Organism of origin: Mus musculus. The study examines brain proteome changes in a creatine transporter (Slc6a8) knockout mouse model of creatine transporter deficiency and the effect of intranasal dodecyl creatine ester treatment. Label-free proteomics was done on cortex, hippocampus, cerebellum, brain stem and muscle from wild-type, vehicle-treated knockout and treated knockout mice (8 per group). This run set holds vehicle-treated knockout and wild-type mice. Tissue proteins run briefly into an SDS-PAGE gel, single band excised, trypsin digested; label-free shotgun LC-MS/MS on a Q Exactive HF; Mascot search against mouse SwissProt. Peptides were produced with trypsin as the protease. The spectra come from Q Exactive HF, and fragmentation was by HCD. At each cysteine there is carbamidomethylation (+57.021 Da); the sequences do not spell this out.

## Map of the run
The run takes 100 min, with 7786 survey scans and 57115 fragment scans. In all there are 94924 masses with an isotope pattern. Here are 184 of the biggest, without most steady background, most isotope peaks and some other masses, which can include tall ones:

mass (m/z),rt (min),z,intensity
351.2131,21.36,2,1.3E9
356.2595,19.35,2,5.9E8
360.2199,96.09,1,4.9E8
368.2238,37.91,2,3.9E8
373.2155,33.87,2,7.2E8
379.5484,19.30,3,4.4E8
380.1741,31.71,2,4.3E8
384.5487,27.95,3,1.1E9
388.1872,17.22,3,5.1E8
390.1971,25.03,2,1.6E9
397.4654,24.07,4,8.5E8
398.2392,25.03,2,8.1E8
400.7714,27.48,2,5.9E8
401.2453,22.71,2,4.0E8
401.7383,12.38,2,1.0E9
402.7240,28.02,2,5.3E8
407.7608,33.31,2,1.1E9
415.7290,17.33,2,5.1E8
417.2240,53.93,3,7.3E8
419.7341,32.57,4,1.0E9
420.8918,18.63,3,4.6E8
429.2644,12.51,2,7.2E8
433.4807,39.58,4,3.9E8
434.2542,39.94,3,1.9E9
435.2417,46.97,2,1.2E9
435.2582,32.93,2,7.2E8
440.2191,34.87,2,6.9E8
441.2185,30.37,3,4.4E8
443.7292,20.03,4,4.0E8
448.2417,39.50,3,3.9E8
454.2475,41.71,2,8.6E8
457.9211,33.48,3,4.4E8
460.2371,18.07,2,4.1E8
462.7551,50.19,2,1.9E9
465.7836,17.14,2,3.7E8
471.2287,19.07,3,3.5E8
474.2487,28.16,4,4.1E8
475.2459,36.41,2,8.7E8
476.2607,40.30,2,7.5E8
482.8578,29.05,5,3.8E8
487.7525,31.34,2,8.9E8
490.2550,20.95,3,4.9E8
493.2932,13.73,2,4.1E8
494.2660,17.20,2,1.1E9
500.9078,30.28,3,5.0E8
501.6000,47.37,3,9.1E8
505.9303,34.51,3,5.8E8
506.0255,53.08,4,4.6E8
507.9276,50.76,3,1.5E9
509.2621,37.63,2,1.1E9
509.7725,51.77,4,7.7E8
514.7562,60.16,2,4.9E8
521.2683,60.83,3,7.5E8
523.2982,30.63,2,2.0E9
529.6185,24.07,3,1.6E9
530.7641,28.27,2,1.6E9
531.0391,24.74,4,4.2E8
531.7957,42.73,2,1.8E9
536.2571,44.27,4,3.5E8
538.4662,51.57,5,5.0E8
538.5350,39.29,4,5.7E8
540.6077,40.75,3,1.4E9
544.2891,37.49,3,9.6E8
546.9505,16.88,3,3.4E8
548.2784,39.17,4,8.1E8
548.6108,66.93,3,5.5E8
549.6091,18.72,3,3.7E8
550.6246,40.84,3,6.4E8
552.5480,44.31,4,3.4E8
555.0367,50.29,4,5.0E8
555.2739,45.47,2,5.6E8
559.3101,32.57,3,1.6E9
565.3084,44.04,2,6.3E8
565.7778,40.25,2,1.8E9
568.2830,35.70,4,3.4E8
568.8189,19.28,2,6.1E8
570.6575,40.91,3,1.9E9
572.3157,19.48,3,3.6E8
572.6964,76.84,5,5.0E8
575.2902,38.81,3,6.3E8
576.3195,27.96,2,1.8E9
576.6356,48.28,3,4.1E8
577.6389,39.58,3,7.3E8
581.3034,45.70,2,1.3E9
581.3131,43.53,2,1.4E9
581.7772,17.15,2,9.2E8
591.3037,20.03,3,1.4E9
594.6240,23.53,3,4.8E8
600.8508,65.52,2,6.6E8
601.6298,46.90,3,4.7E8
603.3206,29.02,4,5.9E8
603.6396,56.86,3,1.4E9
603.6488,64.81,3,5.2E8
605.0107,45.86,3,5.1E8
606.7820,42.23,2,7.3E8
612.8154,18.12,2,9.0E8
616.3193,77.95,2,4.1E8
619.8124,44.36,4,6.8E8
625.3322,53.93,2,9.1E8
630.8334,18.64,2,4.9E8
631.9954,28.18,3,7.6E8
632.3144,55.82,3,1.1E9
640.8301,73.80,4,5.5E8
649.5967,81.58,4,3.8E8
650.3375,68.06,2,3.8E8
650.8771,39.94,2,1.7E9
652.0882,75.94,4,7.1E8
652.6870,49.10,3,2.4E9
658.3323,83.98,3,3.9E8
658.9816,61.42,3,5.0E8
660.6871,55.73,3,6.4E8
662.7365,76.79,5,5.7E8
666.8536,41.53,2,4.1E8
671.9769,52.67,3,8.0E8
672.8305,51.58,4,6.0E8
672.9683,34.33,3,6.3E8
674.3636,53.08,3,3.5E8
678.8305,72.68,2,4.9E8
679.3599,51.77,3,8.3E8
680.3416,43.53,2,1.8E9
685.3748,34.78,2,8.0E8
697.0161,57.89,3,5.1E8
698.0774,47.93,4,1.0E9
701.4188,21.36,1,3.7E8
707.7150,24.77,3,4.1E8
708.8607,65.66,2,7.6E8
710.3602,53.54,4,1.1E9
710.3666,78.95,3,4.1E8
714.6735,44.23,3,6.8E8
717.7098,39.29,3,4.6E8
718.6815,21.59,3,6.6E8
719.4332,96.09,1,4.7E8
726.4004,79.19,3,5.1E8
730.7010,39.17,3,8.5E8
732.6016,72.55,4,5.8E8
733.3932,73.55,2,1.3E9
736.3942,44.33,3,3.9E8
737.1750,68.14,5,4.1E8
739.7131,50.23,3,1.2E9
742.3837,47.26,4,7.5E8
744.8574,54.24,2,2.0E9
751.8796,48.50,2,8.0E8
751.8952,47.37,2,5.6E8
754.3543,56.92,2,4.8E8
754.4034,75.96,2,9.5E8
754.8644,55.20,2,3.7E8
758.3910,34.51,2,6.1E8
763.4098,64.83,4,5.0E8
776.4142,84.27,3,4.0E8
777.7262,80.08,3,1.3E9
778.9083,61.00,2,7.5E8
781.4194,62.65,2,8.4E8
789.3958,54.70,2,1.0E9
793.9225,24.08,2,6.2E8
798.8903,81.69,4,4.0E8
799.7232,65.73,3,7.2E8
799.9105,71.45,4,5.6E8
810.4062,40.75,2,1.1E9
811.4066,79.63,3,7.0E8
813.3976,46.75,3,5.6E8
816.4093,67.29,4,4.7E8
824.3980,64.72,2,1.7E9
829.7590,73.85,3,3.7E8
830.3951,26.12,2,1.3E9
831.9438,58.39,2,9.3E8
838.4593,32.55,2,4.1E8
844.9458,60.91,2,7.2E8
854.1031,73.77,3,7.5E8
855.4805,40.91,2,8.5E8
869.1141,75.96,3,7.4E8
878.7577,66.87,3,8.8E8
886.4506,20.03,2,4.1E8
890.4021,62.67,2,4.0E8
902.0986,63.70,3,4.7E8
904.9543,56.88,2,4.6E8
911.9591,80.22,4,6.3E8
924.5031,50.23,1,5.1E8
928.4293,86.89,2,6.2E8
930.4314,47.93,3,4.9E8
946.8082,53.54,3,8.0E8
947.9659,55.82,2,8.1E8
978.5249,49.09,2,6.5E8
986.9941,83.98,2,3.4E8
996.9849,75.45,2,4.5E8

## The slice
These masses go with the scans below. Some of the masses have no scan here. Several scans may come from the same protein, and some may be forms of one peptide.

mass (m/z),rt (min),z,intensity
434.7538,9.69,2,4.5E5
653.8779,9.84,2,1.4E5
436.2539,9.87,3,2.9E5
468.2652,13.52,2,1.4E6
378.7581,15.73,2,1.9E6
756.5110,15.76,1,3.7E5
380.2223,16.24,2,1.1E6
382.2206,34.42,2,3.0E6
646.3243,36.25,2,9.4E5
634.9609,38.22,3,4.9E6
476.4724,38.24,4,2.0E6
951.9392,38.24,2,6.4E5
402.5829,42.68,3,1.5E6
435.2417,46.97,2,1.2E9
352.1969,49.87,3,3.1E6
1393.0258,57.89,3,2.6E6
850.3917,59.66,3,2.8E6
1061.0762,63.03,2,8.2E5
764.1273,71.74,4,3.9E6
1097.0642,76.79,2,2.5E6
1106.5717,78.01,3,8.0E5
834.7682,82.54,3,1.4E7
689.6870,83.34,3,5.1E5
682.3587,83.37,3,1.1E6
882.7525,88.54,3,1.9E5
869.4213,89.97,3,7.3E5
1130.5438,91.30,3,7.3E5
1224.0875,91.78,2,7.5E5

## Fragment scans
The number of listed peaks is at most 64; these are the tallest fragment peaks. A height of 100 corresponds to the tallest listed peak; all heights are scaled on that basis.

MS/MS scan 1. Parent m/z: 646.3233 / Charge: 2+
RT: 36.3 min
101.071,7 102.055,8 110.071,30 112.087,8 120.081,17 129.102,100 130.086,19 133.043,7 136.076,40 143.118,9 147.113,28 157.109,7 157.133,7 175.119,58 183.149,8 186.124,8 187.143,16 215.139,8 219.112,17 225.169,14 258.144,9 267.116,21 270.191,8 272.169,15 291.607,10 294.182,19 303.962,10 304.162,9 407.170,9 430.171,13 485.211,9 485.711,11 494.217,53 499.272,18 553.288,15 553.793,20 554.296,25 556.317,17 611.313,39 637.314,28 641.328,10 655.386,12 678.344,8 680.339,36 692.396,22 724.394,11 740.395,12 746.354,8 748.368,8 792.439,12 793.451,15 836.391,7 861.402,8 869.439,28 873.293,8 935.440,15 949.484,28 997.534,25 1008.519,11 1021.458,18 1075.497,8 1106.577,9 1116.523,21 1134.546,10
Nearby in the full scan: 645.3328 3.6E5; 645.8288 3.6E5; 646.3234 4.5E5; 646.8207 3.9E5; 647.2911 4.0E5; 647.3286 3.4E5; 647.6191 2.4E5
Sequence: ADPSEHVGLGGPR
Match confidence: 95%
Runners-up: -
Protein: Neuralized-like protein 2 (Neurl2, Q9D0S4)
Ion assignments: 102.055 [imm. E], 110.071 [imm. H], 112.087 [imm. R-NH3], 157.109 [y1-H2O], 175.119 [y1], 272.169 [y2], 553.288 [y11++], 553.793 [y11++ isotope], 556.317 [y6], 637.314 [p-H2O++], 655.386 [y7], 792.439 [y8], 1008.519 [y10]
Probably mixed in: YMKEVSPYFK (2+), giving 147.113 [y1], 294.182 [y2], 554.296 [y4], 641.328 [y5], 740.395 [y6], 869.439 [y7], 997.534 [y8]

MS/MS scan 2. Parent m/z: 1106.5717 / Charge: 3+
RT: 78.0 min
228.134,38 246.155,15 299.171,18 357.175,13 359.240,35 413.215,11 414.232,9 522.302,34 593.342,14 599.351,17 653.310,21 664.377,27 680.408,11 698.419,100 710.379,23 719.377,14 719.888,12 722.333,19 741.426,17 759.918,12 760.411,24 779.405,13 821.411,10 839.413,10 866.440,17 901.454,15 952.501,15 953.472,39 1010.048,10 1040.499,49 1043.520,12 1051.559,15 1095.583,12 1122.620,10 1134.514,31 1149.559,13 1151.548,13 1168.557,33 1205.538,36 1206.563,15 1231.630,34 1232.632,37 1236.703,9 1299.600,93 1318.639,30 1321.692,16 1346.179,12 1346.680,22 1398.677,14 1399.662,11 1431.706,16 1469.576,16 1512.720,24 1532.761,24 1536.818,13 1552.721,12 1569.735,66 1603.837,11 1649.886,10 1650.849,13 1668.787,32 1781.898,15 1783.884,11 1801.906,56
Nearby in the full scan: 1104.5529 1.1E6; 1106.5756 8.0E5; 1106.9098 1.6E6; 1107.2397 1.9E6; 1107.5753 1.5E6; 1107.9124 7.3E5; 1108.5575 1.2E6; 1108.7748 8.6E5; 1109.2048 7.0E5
Sequence: AALSAGKVPPETIDSVIVGNVMQSSSDAAYLAR
Match confidence: 99%
Runners-up: -
Protein: 3-ketoacyl-CoA thiolase, mitochondrial (Acaa2, Q8BWT1)
Ion assignments: 246.155 [y2], 359.240 [y3], 414.232 [b5], 522.302 [y4], 593.342 [y5], 599.351 [b7], 653.310 [int. PPETID], 664.377 [y6], 680.408 [b8-H2O], 698.419 [b8], 710.379 [b15-H2O++], 719.377 [b15++], 759.918 [b16-H2O++], 760.411 [b16-NH3++], 779.405 [y7], 866.440 [y8], 953.472 [y9], 1010.048 [b21++], 1040.499 [y10], 1122.620 [b12], 1151.548 [y11-NH3], 1168.557 [y11], 1299.600 [y12], 1318.639 [b27-H2O++], 1398.677 [y13], 1512.720 [y14], 1536.818 [b16], 1552.721 [y15-NH3], 1569.735 [y15], 1649.886 [b17], 1668.787 [y16], 1781.898 [y17]

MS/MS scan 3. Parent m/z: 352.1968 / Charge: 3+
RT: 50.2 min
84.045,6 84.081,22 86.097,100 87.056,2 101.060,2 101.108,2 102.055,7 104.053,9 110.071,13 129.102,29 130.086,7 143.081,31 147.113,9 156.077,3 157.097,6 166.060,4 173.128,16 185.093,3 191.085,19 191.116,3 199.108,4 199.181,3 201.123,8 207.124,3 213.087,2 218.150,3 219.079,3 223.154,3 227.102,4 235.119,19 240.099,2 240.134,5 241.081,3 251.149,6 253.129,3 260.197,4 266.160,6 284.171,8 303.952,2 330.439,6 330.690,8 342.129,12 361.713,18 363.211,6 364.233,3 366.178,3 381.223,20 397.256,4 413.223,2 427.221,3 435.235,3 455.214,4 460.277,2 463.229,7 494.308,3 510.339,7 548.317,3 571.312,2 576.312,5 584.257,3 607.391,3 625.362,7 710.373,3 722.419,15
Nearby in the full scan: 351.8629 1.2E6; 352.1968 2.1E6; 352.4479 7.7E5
Sequence: ISMPDLHLK isolated at M+1
Match confidence: 90%
Runners-up: TVRGM[Oxidation]LPHK [5%]
The evidence is split between these peptides.
Protein: AHNAK nucleoprotein (Ahnak, E9Q616)
Ion assignments for the first candidate: 84.081 [imm. K-NH3], 86.097 [imm. L/I], 101.108 [imm. K], 104.053 [imm. M], 110.071 [imm. H], 129.102 [y1-H2O], 130.086 [y1-NH3], 147.113 [y1], 173.128 [a2], 185.093 [int. PD-CO], 191.085 [int. SM-CO], 201.123 [b2], 213.087 [int. PD], 219.079 [int. SM], 223.154 [int. LH-CO], 251.149 [int. LH], 260.197 [y2], 361.713 [y6++], 364.233 [int. LHL], 366.178 [int. DLH], 397.256 [y3], 463.229 [int. PDLH], 510.339 [y4], 576.312 [int. PDLHL], 625.362 [y5], 722.419 [y6]

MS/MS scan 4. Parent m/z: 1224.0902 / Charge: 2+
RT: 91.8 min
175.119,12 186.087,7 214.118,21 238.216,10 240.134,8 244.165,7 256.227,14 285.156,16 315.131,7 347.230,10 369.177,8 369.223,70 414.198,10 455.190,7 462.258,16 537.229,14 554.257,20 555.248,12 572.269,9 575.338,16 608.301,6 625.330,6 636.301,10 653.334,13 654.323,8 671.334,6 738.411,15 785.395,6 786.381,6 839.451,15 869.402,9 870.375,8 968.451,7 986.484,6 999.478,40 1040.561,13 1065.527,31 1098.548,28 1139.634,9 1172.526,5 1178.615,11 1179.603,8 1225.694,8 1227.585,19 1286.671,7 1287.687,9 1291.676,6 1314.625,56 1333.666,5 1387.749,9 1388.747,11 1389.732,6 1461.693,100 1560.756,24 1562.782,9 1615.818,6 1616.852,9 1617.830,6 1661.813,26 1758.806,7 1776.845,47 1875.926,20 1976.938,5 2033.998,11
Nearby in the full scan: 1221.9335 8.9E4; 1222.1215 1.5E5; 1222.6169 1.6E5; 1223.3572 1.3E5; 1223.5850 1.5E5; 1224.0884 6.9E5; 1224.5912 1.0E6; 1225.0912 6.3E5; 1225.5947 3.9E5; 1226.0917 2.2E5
Sequence: VNAEGTVDTVFSEVCTYLDSLK
Match confidence: 99%
Runners-up: -
Protein: Adenylate kinase isoenzyme 1 (Ak1, Q9R0Y5)
Ion assignments: 186.087 [int. NA], 214.118 [b2], 285.156 [b3], 315.131 [int. NAE], 347.230 [y3], 414.198 [b4], 462.258 [y4], 554.257 [b6-H2O], 555.248 [b6-NH3], 572.269 [b6], 575.338 [y5], 653.334 [b7-H2O], 671.334 [b7], 738.411 [y6], 839.451 [y7], 869.402 [b9-H2O], 870.375 [b9-NH3], 968.451 [b10-H2O], 986.484 [b10], 999.478 [y8], 1098.548 [y9], 1227.585 [y10], 1314.625 [y11], 1461.693 [y12], 1560.756 [y13], 1661.813 [y14], 1758.806 [y15-H2O], 1776.845 [y15], 1875.926 [y16], 1976.938 [y17], 2033.998 [y18]

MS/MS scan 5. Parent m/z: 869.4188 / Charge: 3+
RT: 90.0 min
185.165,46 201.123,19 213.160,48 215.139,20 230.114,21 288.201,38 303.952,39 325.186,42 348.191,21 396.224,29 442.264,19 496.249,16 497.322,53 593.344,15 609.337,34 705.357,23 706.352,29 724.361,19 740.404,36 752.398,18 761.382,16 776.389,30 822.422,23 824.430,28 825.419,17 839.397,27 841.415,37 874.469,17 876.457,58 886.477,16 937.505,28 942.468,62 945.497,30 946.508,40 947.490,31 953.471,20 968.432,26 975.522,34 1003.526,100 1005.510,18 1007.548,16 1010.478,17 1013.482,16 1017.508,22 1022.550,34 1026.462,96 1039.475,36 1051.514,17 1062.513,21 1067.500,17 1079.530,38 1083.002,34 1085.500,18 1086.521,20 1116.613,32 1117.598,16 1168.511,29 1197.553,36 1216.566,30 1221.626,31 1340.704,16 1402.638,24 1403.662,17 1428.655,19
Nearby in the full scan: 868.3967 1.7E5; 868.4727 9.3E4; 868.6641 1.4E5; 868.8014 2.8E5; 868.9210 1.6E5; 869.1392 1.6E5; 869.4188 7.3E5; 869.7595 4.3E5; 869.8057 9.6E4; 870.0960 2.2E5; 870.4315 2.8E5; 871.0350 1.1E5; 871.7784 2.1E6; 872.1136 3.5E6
Sequence: VLTQIGTSIQDFLEAEDDLSSFR with a sodium ion in place of a proton (+21.982 Da) (unlocalised)
Match confidence: 90%
Runners-up: -
Protein: Periostin (Postn, Q62009)
Ion assignments: 185.165 [a2], 213.160 [b2], 442.264 [b4], 496.249 [y4], 609.337 [y5], 706.352 [y6-H2O], 724.361 [y6], 839.397 [y7], 968.432 [y8], 1026.462 [y18++], 1039.475 [y9], 1083.002 [y19++], 1168.511 [y10], 1197.553 [y21++], 1428.655 [y12]

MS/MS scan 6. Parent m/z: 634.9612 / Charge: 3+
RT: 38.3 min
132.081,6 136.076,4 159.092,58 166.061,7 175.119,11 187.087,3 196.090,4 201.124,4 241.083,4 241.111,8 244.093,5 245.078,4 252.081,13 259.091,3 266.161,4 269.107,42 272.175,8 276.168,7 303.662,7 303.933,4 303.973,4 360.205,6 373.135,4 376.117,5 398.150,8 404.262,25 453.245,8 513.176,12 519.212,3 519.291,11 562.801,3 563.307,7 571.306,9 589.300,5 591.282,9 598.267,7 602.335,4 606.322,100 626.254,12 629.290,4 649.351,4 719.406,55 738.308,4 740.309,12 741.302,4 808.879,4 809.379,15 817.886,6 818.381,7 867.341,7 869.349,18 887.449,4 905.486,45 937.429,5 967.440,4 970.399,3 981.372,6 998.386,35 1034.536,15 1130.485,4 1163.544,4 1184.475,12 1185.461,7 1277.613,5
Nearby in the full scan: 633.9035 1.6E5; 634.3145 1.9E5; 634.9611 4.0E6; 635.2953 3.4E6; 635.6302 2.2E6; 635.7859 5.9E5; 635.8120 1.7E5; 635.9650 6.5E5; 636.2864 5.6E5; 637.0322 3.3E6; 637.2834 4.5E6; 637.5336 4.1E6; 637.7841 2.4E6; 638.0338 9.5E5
Sequence: MHEDINEEWISDKTR
Match confidence: 99%
Runners-up: -
Protein: NADH-ubiquinone oxidoreductase 75 kDa subunit, mitochondrial (Ndufs1, Q91VD9)
Ion assignments: 159.092 [imm. W], 175.119 [y1], 201.124 [int. IS], 241.083 [int. EE-H2O], 241.111 [a2], 244.093 [int. NE], 245.078 [int. ED], 259.091 [int. EE], 269.107 [b2], 276.168 [y2], 303.662 [y5++], 360.205 [y6++], 373.135 [int. NEE], 398.150 [b3], 404.262 [y3], 453.245 [y7++], 513.176 [b4], 519.291 [y4], 589.300 [y5-NH3], 591.282 [y14+++], 598.267 [a5], 606.322 [y5], 626.254 [b5], 629.290 [p-NH3+++], 719.406 [y6], 740.309 [b6], 741.302 [b12-H2O++], 808.879 [y13-H2O++], 809.379 [y13-NH3++], 817.886 [y13++], 818.381 [y13++ isotope], 869.349 [b7], 905.486 [y7], 970.399 [a8], 981.372 [b8-NH3], 998.386 [b8], 1034.536 [y8], 1184.475 [b9], 1277.613 [y10]

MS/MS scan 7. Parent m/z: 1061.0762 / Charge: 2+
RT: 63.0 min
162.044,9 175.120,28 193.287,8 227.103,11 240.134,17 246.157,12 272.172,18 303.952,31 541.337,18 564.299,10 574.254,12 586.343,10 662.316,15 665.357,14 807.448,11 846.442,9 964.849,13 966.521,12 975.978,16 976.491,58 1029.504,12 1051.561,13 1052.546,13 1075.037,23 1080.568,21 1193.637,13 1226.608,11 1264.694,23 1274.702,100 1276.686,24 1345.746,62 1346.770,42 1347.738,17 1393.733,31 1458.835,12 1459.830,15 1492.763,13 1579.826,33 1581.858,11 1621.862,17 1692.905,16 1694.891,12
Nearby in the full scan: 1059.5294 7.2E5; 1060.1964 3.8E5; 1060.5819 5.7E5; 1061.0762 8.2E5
Sequence: unassigned
Several fragments fit a peptide of similar m/z: AVEKLSVEALNSLTGEFKGK (2+), giving 541.337 [b5], 966.521 [y9], 1080.568 [y10], 1264.694 [y12], 1393.733 [y13], 1579.826 [y15]

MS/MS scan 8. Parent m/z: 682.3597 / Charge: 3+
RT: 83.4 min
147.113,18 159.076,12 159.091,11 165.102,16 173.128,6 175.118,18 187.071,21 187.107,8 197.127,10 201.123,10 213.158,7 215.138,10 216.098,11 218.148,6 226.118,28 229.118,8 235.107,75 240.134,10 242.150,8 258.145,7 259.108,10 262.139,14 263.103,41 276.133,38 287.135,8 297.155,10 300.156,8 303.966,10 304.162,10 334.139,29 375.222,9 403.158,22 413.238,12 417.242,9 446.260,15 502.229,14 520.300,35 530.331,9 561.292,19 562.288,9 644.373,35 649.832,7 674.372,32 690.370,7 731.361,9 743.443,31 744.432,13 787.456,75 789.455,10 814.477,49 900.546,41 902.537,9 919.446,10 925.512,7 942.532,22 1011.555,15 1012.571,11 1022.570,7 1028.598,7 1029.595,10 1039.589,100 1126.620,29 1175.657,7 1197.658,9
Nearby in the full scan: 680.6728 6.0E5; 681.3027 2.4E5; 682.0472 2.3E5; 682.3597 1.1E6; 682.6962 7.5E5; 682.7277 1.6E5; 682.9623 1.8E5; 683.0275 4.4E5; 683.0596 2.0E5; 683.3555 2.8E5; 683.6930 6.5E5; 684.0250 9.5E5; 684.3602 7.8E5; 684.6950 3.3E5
Sequence: DFASVLTNASPQAVNLLER
Match confidence: 99%
Runners-up: -
Protein: Mitogen-activated protein kinase 12 (Mapk12, O08911)
Ion assignments: 159.076 [int. AS], 175.118 [y1], 187.107 [int. SV], 197.127 [int. LT-H2O], 213.158 [int. VL], 215.138 [int. LT], 216.098 [int. TN], 226.118 [int. PQ], 235.107 [a2], 240.134 [int. ASV-H2O], 258.145 [int. ASV], 263.103 [b2], 287.135 [y2-NH3], 297.155 [int. PQA], 304.162 [y2], 334.139 [b3], 403.158 [b4-H2O], 417.242 [y3], 502.229 [b5-H2O], 520.300 [y9++], 530.331 [y4], 644.373 [y5], 743.443 [y6], 814.477 [y7], 919.446 [b9], 925.512 [y8-NH3], 942.532 [y8], 1022.570 [y9-NH3], 1039.589 [y9], 1126.620 [y10], 1197.658 [y11]

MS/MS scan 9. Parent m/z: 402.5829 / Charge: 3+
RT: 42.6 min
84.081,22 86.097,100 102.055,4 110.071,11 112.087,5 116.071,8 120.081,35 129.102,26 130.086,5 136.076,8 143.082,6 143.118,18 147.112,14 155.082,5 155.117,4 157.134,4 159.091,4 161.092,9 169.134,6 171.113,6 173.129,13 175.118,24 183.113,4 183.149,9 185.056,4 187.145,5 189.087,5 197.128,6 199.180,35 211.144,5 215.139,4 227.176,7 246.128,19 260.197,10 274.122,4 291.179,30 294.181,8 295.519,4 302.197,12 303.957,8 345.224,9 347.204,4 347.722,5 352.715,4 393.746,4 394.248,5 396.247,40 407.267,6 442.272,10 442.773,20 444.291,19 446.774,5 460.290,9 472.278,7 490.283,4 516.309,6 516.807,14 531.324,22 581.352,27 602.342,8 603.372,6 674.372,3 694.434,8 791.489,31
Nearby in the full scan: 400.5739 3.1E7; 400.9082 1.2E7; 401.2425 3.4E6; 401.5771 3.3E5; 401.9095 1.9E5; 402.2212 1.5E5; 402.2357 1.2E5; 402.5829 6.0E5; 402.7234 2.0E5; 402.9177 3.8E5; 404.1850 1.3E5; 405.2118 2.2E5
Sequence: LLSTPLHVAVR
Match confidence: 99%
Runners-up: -
Protein: Ankyrin repeat domain-containing protein 2 (Ankrd2, Q9WV06)
Ion assignments: 86.097 [imm. L/I], 110.071 [imm. H], 112.087 [imm. R-NH3], 143.118 [int. VA-CO], 161.092 [int. ST-CO], 171.113 [int. VA], 175.118 [y1], 183.149 [int. PL-CO], 189.087 [int. ST], 199.180 [a2], 211.144 [int. PL], 227.176 [b2], 291.179 [y5++], 345.224 [y3], 347.722 [y6++], 396.247 [y7++], 444.291 [y4], 446.774 [y8++], 490.283 [y9++], 516.309 [b10++], 581.352 [y5], 603.372 [p++], 694.434 [y6], 791.489 [y7]

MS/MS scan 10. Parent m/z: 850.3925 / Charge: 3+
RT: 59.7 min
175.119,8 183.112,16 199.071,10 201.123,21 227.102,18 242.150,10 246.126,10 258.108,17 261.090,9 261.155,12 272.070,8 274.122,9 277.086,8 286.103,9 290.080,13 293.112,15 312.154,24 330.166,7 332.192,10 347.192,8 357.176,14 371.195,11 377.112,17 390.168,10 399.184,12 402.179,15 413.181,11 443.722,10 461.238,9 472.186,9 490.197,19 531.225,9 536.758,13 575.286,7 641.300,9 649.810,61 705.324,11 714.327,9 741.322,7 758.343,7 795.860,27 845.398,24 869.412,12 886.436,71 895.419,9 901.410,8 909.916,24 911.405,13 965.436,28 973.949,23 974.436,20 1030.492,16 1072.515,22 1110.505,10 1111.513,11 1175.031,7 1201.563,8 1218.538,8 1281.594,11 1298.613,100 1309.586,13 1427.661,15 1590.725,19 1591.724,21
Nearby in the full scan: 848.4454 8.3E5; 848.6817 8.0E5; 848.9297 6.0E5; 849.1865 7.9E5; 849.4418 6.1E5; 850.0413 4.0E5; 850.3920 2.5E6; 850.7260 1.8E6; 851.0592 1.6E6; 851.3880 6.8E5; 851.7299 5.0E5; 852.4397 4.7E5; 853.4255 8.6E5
Sequence: LSECLQEVYEPEWPGRDEANK
Match confidence: 99%
Runners-up: -
Protein: Myc box-dependent-interacting protein 1 (Bin1, O08539)
Ion assignments: 183.112 [b2-H2O], 201.123 [b2], 227.102 [int. EP], 242.150 [int. LQ], 246.126 [int. CL-CO], 258.108 [int. QE], 261.155 [y2], 272.070 [int. EC-H2O], 274.122 [int. CL], 290.080 [int. EC], 293.112 [int. YE], 312.154 [b3-H2O], 330.166 [b3], 332.192 [y3], 357.176 [int. QEV], 371.195 [int. LQE], 377.112 [int. SEC], 390.168 [int. YEP], 402.179 [int. CLQ], 413.181 [int. PEW], 443.722 [y8++], 461.238 [y4], 472.186 [b4-H2O], 490.197 [b4], 531.225 [int. ECLQ], 536.758 [y9++], 641.300 [y11-NH3++], 649.810 [y11++], 705.324 [y12-H2O++], 714.327 [y12++], 795.860 [y13++], 845.398 [y14++], 869.412 [y8-NH3], 886.436 [y8], 901.410 [y15-NH3++], 909.916 [y15++], 965.436 [y16-NH3++], 973.949 [y16++], 1030.492 [y17++], 1072.515 [y9], 1110.505 [y18++], 1175.031 [y19++], 1201.563 [y10], 1218.538 [y20++], 1281.594 [y11-NH3], 1298.613 [y11], 1427.661 [y12], 1590.725 [y13], 1591.724 [y13 isotope]

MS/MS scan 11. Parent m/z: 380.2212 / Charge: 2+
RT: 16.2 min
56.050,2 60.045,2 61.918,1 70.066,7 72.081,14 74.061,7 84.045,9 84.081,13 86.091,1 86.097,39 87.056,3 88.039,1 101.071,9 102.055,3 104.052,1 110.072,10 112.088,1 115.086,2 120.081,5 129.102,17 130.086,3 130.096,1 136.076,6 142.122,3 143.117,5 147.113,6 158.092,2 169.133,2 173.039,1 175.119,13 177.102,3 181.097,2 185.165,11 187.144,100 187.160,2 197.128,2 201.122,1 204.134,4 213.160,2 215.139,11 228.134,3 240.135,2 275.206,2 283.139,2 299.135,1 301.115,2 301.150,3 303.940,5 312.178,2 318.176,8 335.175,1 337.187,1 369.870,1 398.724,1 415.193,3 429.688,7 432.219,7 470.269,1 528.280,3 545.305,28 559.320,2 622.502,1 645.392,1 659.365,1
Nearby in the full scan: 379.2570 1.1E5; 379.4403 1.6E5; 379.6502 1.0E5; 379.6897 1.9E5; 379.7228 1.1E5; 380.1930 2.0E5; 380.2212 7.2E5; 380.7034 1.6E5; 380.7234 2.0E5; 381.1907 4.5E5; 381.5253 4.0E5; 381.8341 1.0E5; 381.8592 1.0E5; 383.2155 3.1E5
Sequence: TILNNGK
Match confidence: 99%
Runners-up: -
Protein: Carbonic anhydrase 3 (Ca3, P16015)
Ion assignments: 74.061 [a1], 84.081 [imm. K-NH3], 86.097 [imm. L/I], 87.056 [imm. N], 129.102 [y1-H2O], 130.086 [y1-NH3], 147.113 [y1], 187.144 [a2], 197.128 [b2-H2O], 204.134 [y2], 215.139 [b2], 228.134 [int. LN], 301.150 [y3-NH3], 318.176 [y3], 415.193 [y4-NH3], 432.219 [y4], 528.280 [y5-NH3], 545.305 [y5]

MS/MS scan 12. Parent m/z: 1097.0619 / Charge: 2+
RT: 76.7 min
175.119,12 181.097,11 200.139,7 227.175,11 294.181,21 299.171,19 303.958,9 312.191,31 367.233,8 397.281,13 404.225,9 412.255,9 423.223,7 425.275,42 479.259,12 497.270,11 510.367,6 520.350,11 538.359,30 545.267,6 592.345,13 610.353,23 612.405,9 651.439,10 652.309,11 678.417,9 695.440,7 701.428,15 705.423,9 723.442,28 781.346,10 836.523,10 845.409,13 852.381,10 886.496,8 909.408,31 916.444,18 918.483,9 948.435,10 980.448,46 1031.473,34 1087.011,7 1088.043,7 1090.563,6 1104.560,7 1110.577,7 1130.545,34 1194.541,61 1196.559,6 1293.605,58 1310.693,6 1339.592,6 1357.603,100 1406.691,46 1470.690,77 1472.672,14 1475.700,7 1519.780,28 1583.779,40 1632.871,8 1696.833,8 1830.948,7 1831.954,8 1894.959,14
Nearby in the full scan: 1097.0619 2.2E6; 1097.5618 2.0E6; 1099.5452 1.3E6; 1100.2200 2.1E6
Sequence: IGQPTLLLYVDAGAETM[Oxidation]TQR
Match confidence: 99%
Runners-up: -
Protein: Adenylate kinase isoenzyme 1 (Ak1, Q9R0Y5)
Ion assignments: 175.119 [y1], 227.175 [int. LL], 294.181 [int. PTL-H2O], 299.171 [b3], 312.191 [int. PTL], 404.225 [y3], 425.275 [int. PTLL], 479.259 [b5-H2O], 497.270 [b5], 538.359 [int. PTLLL], 592.345 [b6-H2O], 610.353 [b6], 652.309 [y5], 695.440 [a7], 705.423 [b7-H2O], 723.442 [b7], 781.346 [y6], 836.523 [b8], 845.409 [y8-CH4SO], 852.381 [y7], 909.408 [y8], 916.444 [y9-CH4SO], 980.448 [y9], 1031.473 [y10-CH4SO], 1088.043 [p-H2O++], 1130.545 [y11-CH4SO], 1194.541 [y11], 1293.605 [y12-CH4SO], 1339.592 [y12-H2O], 1357.603 [y12], 1406.691 [y13-CH4SO], 1470.690 [y13], 1519.780 [y14-CH4SO], 1583.779 [y14], 1830.948 [y17-CH4SO], 1831.954 [y17-CH4SO isotope], 1894.959 [y17]

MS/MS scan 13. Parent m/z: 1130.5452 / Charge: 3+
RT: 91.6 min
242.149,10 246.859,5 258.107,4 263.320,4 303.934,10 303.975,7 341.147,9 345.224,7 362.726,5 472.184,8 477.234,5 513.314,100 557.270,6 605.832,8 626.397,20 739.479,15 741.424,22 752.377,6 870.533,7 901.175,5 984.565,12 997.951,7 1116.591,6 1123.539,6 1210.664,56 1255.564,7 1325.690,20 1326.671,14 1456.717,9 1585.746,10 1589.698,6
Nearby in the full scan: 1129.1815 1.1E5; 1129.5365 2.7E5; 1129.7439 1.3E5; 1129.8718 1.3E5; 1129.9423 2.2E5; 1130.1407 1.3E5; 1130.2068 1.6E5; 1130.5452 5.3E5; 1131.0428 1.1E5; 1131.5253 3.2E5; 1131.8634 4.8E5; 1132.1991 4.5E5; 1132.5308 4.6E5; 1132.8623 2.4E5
Sequence: TLSPEELEQLDCELQEM[Oxidation]DPENMLLPAGLR isolated at M+3
Match confidence: 70%
Runners-up: TLSP[Oxidation]EELEQLDCELQEMDPENMLLPAGLR isolated at M+3 [15%]; something else [15%]
Localization is not certain.
Protein: Tropomodulin-4 (Tmod4, Q9JLH8)
Ion assignments for the first candidate: 242.149 [int. QL], 258.107 [int. EQ], 341.147 [int. PEN], 345.224 [y3], 472.184 [int. PENM], 513.314 [y5], 605.832 [y11++], 626.397 [y6], 739.479 [y7], 752.377 [b7-H2O], 870.533 [y8], 984.565 [y9], 1123.539 [p-H2O+++], 1210.664 [y11], 1325.690 [y12]

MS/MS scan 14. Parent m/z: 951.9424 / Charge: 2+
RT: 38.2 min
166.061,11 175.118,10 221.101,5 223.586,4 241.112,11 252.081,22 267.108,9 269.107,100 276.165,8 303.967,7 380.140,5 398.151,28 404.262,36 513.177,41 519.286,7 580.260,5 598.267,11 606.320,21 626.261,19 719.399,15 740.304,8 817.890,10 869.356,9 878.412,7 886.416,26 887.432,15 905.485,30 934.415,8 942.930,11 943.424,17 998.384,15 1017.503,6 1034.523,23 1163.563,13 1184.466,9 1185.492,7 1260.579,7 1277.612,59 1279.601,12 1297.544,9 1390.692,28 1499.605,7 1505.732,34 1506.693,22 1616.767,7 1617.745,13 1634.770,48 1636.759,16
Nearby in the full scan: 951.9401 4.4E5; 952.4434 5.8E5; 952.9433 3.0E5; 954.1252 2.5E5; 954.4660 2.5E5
The same neutral mass as scan 6, in a different charge state and at about the same time. The peaks in common include that scan's y3, y4, y5, y6, y7, y8, y10 and y13++.
Sequence: MHEDINEEWISDKTR
Match confidence: 90%
Runners-up: -
Protein: NADH-ubiquinone oxidoreductase 75 kDa subunit, mitochondrial (Ndufs1, Q91VD9)
Ion assignments: 175.118 [y1], 241.112 [a2], 267.108 [int. HE], 269.107 [b2], 276.165 [y2], 380.140 [b3-H2O], 398.151 [b3], 404.262 [y3], 513.177 [b4], 519.286 [y4], 598.267 [a5], 606.320 [y5], 626.261 [b5], 719.399 [y6], 740.304 [b6], 817.890 [y13++], 869.356 [b7], 886.416 [y14++], 905.485 [y7], 942.930 [p-H2O++], 943.424 [p-NH3++], 998.384 [b8], 1017.503 [y8-NH3], 1034.523 [y8], 1163.563 [y9], 1184.466 [b9], 1260.579 [y10-NH3], 1277.612 [y10], 1297.544 [b10], 1390.692 [y11], 1499.605 [b12], 1505.732 [y12], 1616.767 [y13-H2O], 1617.745 [y13-NH3], 1634.770 [y13]

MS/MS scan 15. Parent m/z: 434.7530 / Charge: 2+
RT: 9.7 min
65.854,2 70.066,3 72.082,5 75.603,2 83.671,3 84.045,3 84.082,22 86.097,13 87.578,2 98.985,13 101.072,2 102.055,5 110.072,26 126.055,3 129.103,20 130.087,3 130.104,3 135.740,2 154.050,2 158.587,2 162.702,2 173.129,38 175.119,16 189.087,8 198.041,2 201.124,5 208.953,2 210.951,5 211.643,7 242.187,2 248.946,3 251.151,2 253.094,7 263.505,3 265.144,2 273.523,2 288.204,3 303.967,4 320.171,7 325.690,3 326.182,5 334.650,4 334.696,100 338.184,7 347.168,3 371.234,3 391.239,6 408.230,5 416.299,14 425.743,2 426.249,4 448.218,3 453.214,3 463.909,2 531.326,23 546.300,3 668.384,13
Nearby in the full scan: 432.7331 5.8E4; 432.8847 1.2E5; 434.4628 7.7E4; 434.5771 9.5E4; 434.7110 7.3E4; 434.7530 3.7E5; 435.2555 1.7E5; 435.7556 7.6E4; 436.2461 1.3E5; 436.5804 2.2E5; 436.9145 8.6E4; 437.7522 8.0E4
Sequence: SLHDKLR
Match confidence: 99%
Runners-up: -
Protein: Periostin (Postn, Q62009)
Ion assignments: 84.082 [imm. K-NH3], 86.097 [imm. L/I], 110.072 [imm. H], 173.129 [a2], 175.119 [y1], 201.124 [b2], 242.187 [int. KL], 251.151 [int. LH], 253.094 [int. HD], 288.204 [y2], 320.171 [b3-H2O], 325.690 [y5-H2O++], 326.182 [y5-NH3++], 334.696 [y5++], 338.184 [b3], 391.239 [y6++], 416.299 [y3], 453.214 [b4], 531.326 [y4], 668.384 [y5]

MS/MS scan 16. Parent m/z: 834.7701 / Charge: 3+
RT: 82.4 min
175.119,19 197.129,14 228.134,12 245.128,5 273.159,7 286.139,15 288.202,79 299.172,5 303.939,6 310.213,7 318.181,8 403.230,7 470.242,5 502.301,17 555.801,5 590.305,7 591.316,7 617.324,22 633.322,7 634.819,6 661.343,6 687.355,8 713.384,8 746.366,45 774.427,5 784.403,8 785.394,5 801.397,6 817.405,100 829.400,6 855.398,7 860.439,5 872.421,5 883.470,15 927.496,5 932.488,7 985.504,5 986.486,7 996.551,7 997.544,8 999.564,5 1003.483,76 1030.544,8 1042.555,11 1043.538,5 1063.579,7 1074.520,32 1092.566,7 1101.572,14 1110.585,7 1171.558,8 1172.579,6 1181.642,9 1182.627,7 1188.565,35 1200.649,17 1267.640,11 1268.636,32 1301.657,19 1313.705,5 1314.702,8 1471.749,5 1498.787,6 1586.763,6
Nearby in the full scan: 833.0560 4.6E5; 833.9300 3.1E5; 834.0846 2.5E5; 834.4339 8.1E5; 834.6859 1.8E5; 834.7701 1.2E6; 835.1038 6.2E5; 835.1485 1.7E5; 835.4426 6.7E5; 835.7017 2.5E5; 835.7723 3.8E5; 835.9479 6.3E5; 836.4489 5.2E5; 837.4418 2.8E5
Sequence: unidentified

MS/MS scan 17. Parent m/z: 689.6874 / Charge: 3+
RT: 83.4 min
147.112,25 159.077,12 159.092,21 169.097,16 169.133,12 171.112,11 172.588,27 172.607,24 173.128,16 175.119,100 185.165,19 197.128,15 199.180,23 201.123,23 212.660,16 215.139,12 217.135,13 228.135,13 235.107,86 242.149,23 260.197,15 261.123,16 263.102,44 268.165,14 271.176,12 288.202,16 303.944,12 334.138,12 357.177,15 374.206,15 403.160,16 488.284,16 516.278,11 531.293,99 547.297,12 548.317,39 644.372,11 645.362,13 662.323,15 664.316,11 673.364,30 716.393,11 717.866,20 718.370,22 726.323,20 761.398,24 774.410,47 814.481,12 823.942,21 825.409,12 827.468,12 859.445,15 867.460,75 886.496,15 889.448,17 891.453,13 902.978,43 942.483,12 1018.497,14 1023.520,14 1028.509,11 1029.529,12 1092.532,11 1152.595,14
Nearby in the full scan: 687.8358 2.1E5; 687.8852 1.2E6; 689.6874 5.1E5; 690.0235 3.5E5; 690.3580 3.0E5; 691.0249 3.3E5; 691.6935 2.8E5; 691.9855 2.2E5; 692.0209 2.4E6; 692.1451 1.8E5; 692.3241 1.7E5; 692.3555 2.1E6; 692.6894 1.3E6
Sequence: unidentified

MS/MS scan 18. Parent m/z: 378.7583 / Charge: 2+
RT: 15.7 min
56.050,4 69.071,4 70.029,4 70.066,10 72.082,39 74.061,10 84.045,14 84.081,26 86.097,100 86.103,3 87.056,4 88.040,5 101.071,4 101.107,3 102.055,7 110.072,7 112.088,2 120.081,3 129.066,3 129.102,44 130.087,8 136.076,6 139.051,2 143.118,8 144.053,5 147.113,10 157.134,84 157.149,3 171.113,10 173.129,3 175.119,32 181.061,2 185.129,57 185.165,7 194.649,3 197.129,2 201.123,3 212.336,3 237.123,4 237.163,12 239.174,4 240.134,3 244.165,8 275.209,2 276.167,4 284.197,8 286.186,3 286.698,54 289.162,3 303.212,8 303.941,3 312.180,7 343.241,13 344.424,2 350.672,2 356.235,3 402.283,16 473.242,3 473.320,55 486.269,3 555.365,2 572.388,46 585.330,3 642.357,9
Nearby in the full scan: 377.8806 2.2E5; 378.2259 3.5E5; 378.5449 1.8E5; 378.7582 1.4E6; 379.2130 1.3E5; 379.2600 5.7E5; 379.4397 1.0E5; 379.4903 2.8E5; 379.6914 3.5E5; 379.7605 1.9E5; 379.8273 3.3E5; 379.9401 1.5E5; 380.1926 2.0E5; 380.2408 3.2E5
Sequence: ALVAVKR
Match confidence: 99%
Runners-up: -
Protein: Electron transfer flavoprotein subunit beta (Etfb, Q9DCW4)
Ion assignments: 72.082 [imm. V], 84.081 [imm. K-NH3], 86.097 [imm. L/I], 101.107 [imm. K], 112.088 [imm. R-NH3], 143.118 [int. VA-CO], 157.134 [a2], 171.113 [int. VA], 175.119 [y1], 185.129 [b2], 237.163 [y4++], 284.197 [b3], 286.186 [y2-NH3], 286.698 [y5++], 303.212 [y2], 343.241 [y6++], 402.283 [y3], 473.320 [y4], 555.365 [y5-NH3], 572.388 [y5]

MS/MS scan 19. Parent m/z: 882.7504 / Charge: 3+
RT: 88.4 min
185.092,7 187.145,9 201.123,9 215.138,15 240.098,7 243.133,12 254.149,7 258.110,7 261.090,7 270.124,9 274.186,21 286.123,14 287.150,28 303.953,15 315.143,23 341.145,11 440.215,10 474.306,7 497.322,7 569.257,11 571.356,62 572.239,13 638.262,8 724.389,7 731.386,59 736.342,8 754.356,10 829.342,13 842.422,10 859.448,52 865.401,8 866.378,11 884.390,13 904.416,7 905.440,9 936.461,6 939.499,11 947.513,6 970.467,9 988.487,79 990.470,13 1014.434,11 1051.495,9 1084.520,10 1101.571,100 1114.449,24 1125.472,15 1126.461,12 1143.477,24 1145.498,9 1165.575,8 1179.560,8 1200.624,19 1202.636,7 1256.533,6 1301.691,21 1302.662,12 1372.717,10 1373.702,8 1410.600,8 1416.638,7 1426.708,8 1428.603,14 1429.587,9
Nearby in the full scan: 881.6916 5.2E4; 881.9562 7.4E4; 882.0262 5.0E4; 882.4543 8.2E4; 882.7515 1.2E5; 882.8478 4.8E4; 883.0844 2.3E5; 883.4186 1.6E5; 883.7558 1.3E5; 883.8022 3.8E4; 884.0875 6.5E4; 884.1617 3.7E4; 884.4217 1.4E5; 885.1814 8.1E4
Sequence: QWPGDAVEMEMATVLEQCPSIVR
Match confidence: 99%
Runners-up: -
Protein: Tropomodulin-4 (Tmod4, Q9JLH8)
Ion assignments: 185.092 [int. PS], 201.123 [int. TV], 215.138 [int. LE-CO], 240.098 [int. EQ-H2O], 243.133 [int. LE], 258.110 [int. EQ], 261.090 [int. EM], 274.186 [y2], 287.150 [a2], 315.143 [b2], 341.145 [int. PGDA], 440.215 [int. PGDAV], 474.306 [y4], 569.257 [int. PGDAVE], 571.356 [y5], 638.262 [b6-NH3], 731.386 [y6], 736.342 [b7-H2O], 754.356 [b7], 842.422 [y7-NH3], 859.448 [y7], 865.401 [b8-H2O], 866.378 [b8-NH3], 970.467 [y8-H2O], 988.487 [y8], 1014.434 [b9], 1101.571 [y9], 1125.472 [b10-H2O], 1126.461 [b10-NH3], 1143.477 [b10], 1200.624 [y10], 1301.691 [y11], 1372.717 [y12], 1428.603 [b13-H2O], 1429.587 [b13-NH3]

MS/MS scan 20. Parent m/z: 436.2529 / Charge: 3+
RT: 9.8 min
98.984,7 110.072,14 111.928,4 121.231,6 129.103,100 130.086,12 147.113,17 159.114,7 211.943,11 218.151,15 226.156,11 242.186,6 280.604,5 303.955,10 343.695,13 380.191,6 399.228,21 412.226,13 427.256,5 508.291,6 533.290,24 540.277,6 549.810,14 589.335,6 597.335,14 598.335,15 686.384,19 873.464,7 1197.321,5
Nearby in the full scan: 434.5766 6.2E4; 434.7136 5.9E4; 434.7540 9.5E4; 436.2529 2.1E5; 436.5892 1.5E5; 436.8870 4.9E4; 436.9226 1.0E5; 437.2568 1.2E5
Sequence: LKLEHPKNEAK
Match confidence: 99%
Runners-up: -
Protein: [Pyruvate dehydrogenase [acetyl-transferring]]-phosphatase 1, mitochondrial (Pdp1, Q3UV70)
Ion assignments: 110.072 [imm. H], 129.103 [y1-H2O], 130.086 [y1-NH3], 147.113 [y1], 218.151 [y2], 242.186 [b2], 343.695 [y6++], 380.191 [int. LEH], 412.226 [y7++], 508.291 [int. KLEH], 533.290 [y9++], 540.277 [int. PKNEA], 589.335 [y5], 597.335 [y10++], 686.384 [y6]

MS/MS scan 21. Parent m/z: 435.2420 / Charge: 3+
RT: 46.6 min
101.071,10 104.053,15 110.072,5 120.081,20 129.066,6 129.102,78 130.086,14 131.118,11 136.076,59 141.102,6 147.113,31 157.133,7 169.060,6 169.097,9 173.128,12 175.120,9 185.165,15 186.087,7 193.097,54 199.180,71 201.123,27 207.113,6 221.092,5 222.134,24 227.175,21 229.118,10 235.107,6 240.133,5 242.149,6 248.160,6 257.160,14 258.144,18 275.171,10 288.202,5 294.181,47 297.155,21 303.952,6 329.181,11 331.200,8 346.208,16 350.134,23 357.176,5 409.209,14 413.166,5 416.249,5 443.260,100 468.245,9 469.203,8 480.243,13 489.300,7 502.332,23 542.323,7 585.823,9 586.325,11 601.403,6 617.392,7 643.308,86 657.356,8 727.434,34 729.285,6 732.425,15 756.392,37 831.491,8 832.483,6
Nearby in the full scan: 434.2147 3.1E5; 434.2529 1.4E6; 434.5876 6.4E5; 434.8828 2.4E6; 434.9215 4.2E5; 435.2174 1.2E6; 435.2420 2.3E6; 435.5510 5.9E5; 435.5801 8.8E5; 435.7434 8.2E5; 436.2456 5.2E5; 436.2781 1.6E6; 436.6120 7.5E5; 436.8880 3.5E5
Sequence: AGGTWLGISTRGK
Match confidence: 80%
Runners-up: something else [20%]
Protein: Transport and Golgi organization 2 homolog (Tango2, P54797), if the peptide is right
Ion assignments: 101.071 [a2], 129.066 [b2], 129.102 [y1-H2O], 130.086 [y1-NH3], 147.113 [y1], 186.087 [b3], 222.134 [y4-H2O++], 331.200 [y6++], 416.249 [y8++], 443.260 [y4-H2O], 643.308 [b7], 756.392 [b8], 831.491 [y8]

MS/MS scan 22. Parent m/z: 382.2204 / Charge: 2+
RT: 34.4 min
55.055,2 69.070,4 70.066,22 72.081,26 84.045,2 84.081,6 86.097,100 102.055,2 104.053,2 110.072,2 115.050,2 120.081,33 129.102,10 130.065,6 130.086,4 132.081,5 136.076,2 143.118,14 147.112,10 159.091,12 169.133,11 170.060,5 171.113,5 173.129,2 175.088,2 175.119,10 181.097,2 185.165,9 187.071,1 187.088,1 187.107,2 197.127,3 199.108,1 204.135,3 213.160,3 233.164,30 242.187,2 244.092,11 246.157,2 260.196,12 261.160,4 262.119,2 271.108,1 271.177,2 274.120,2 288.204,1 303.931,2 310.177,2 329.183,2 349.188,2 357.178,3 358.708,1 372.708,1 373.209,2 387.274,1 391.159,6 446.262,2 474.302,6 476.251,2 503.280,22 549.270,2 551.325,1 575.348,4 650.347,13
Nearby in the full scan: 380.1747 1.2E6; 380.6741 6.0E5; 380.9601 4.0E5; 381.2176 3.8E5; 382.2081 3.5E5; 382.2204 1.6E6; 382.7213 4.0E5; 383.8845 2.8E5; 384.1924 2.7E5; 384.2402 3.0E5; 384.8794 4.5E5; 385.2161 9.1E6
Sequence: IFGGEIK
Match confidence: 80%
Runners-up: something else [20%]
Protein: Protein disulfide-isomerase (P4hb, P09103), if the peptide is right
Ion assignments: 84.045 [imm. E-H2O], 84.081 [imm. K-NH3], 86.097 [imm. L/I], 102.055 [imm. E], 115.050 [int. GG], 120.081 [imm. F], 129.102 [y1-H2O], 130.086 [y1-NH3], 147.112 [y1], 187.071 [int. GE], 233.164 [a2], 242.187 [y2-H2O], 244.092 [int. GGE], 260.196 [y2], 261.160 [b2], 262.119 [int. FGG], 357.178 [int. GGEI], 391.159 [int. FGGE], 446.262 [y4], 503.280 [y5], 650.347 [y6]

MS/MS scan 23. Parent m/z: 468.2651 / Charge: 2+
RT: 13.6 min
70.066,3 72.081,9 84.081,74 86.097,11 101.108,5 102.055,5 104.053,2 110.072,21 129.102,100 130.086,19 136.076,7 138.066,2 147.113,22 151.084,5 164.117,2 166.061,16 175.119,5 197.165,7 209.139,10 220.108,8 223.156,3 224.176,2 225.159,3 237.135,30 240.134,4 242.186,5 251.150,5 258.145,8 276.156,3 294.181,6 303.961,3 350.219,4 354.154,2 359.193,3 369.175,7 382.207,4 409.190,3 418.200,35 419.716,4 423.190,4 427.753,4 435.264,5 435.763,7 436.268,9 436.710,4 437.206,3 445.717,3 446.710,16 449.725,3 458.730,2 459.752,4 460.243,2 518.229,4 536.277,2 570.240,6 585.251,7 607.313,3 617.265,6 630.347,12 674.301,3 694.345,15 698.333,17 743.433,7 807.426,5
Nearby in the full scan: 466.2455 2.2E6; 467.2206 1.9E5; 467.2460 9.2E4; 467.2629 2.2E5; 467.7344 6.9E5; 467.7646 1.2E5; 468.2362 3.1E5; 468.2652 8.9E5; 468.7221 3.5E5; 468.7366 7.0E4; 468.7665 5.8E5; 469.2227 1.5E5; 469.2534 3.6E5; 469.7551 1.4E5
Sequence: KLSAIM[Oxidation]EK
Match confidence: 99%
Runners-up: -
Protein: Adenylate kinase isoenzyme 1 (Ak1, Q9R0Y5)
Ion assignments: 84.081 [imm. K-NH3], 86.097 [imm. L/I], 101.108 [a1], 102.055 [imm. E], 104.053 [imm. M], 129.102 [y1-H2O], 130.086 [y1-NH3], 147.113 [y1], 224.176 [b2-H2O], 225.159 [b2-NH3], 242.186 [b2], 258.145 [y2-H2O], 276.156 [y2], 359.193 [y3-CH4SO], 423.190 [y3], 436.268 [p-CH4SO++], 459.752 [p-NH3++], 536.277 [y4], 607.313 [y5], 630.347 [y6-CH4SO], 694.345 [y6], 743.433 [y7-CH4SO], 807.426 [y7]

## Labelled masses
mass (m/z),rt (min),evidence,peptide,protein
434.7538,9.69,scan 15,SLHDKLR,Postn
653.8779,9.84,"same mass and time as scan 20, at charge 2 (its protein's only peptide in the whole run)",LKLEHPKNEAK,Pdp1 (rests on one peptide)
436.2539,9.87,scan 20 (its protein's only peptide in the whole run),LKLEHPKNEAK,Pdp1 (rests on one peptide)
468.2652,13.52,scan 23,KLSAIM[Oxidation]EK,Ak1
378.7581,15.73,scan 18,ALVAVKR,Etfb
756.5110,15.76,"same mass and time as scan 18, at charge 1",ALVAVKR,Etfb
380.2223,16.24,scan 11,TILNNGK,Ca3
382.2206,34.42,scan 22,IFGGEIK (uncertain),"P4hb, if the peptide is right"
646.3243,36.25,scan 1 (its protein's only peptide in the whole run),ADPSEHVGLGGPR,Neurl2 (rests on one peptide)
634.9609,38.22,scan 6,MHEDINEEWISDKTR,Ndufs1
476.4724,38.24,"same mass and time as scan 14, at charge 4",MHEDINEEWISDKTR,Ndufs1
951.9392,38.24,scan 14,MHEDINEEWISDKTR,Ndufs1
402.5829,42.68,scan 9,LLSTPLHVAVR,Ankrd2
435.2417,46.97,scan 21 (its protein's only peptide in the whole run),AGGTWLGISTRGK (uncertain),"Tango2, if the peptide is right (rests on one peptide)"
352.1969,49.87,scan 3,ISMPDLHLK isolated at M+1,Ahnak
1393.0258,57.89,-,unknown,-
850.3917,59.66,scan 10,LSECLQEVYEPEWPGRDEANK,Bin1
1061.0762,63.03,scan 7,unknown,-
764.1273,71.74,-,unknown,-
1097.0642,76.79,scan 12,IGQPTLLLYVDAGAETM[Oxidation]TQR,Ak1
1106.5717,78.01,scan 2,AALSAGKVPPETIDSVIVGNVMQSSSDAAYLAR,Acaa2
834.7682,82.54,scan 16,unknown,-
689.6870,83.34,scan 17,unknown,-
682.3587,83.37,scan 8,DFASVLTNASPQAVNLLER,Mapk12
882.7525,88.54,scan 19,QWPGDAVEMEMATVLEQCPSIVR,Tmod4
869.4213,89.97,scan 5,VLTQIGTSIQDFLEAEDDLSSFR with a sodium ion in place of a proton (+21.982 Da); the site is not settled,Postn
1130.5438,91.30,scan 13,TLSPEELEQLDCELQEM[Oxidation]DPENMLLPAGLR isolated at M+3 (site uncertain),Tmod4
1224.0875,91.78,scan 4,VNAEGTVDTVFSEVCTYLDSLK,Ak1

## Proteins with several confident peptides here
- Scans 4, 12 and 23: 3 peptides of Adenylate kinase isoenzyme 1 (Ak1, Q9R0Y5). These scans cover residues 56-63, 109-128 and 173-194 of its 194 residues.
- Scans 5 and 15: 2 peptides of Periostin (Postn, Q62009). These scans cover residues 231-253 and 500-506 of its 838 residues.
- Scans 13 and 19: 2 peptides of Tropomodulin-4 (Tmod4, Q9JLH8). These scans cover residues 22-50 and 292-314 of its 345 residues.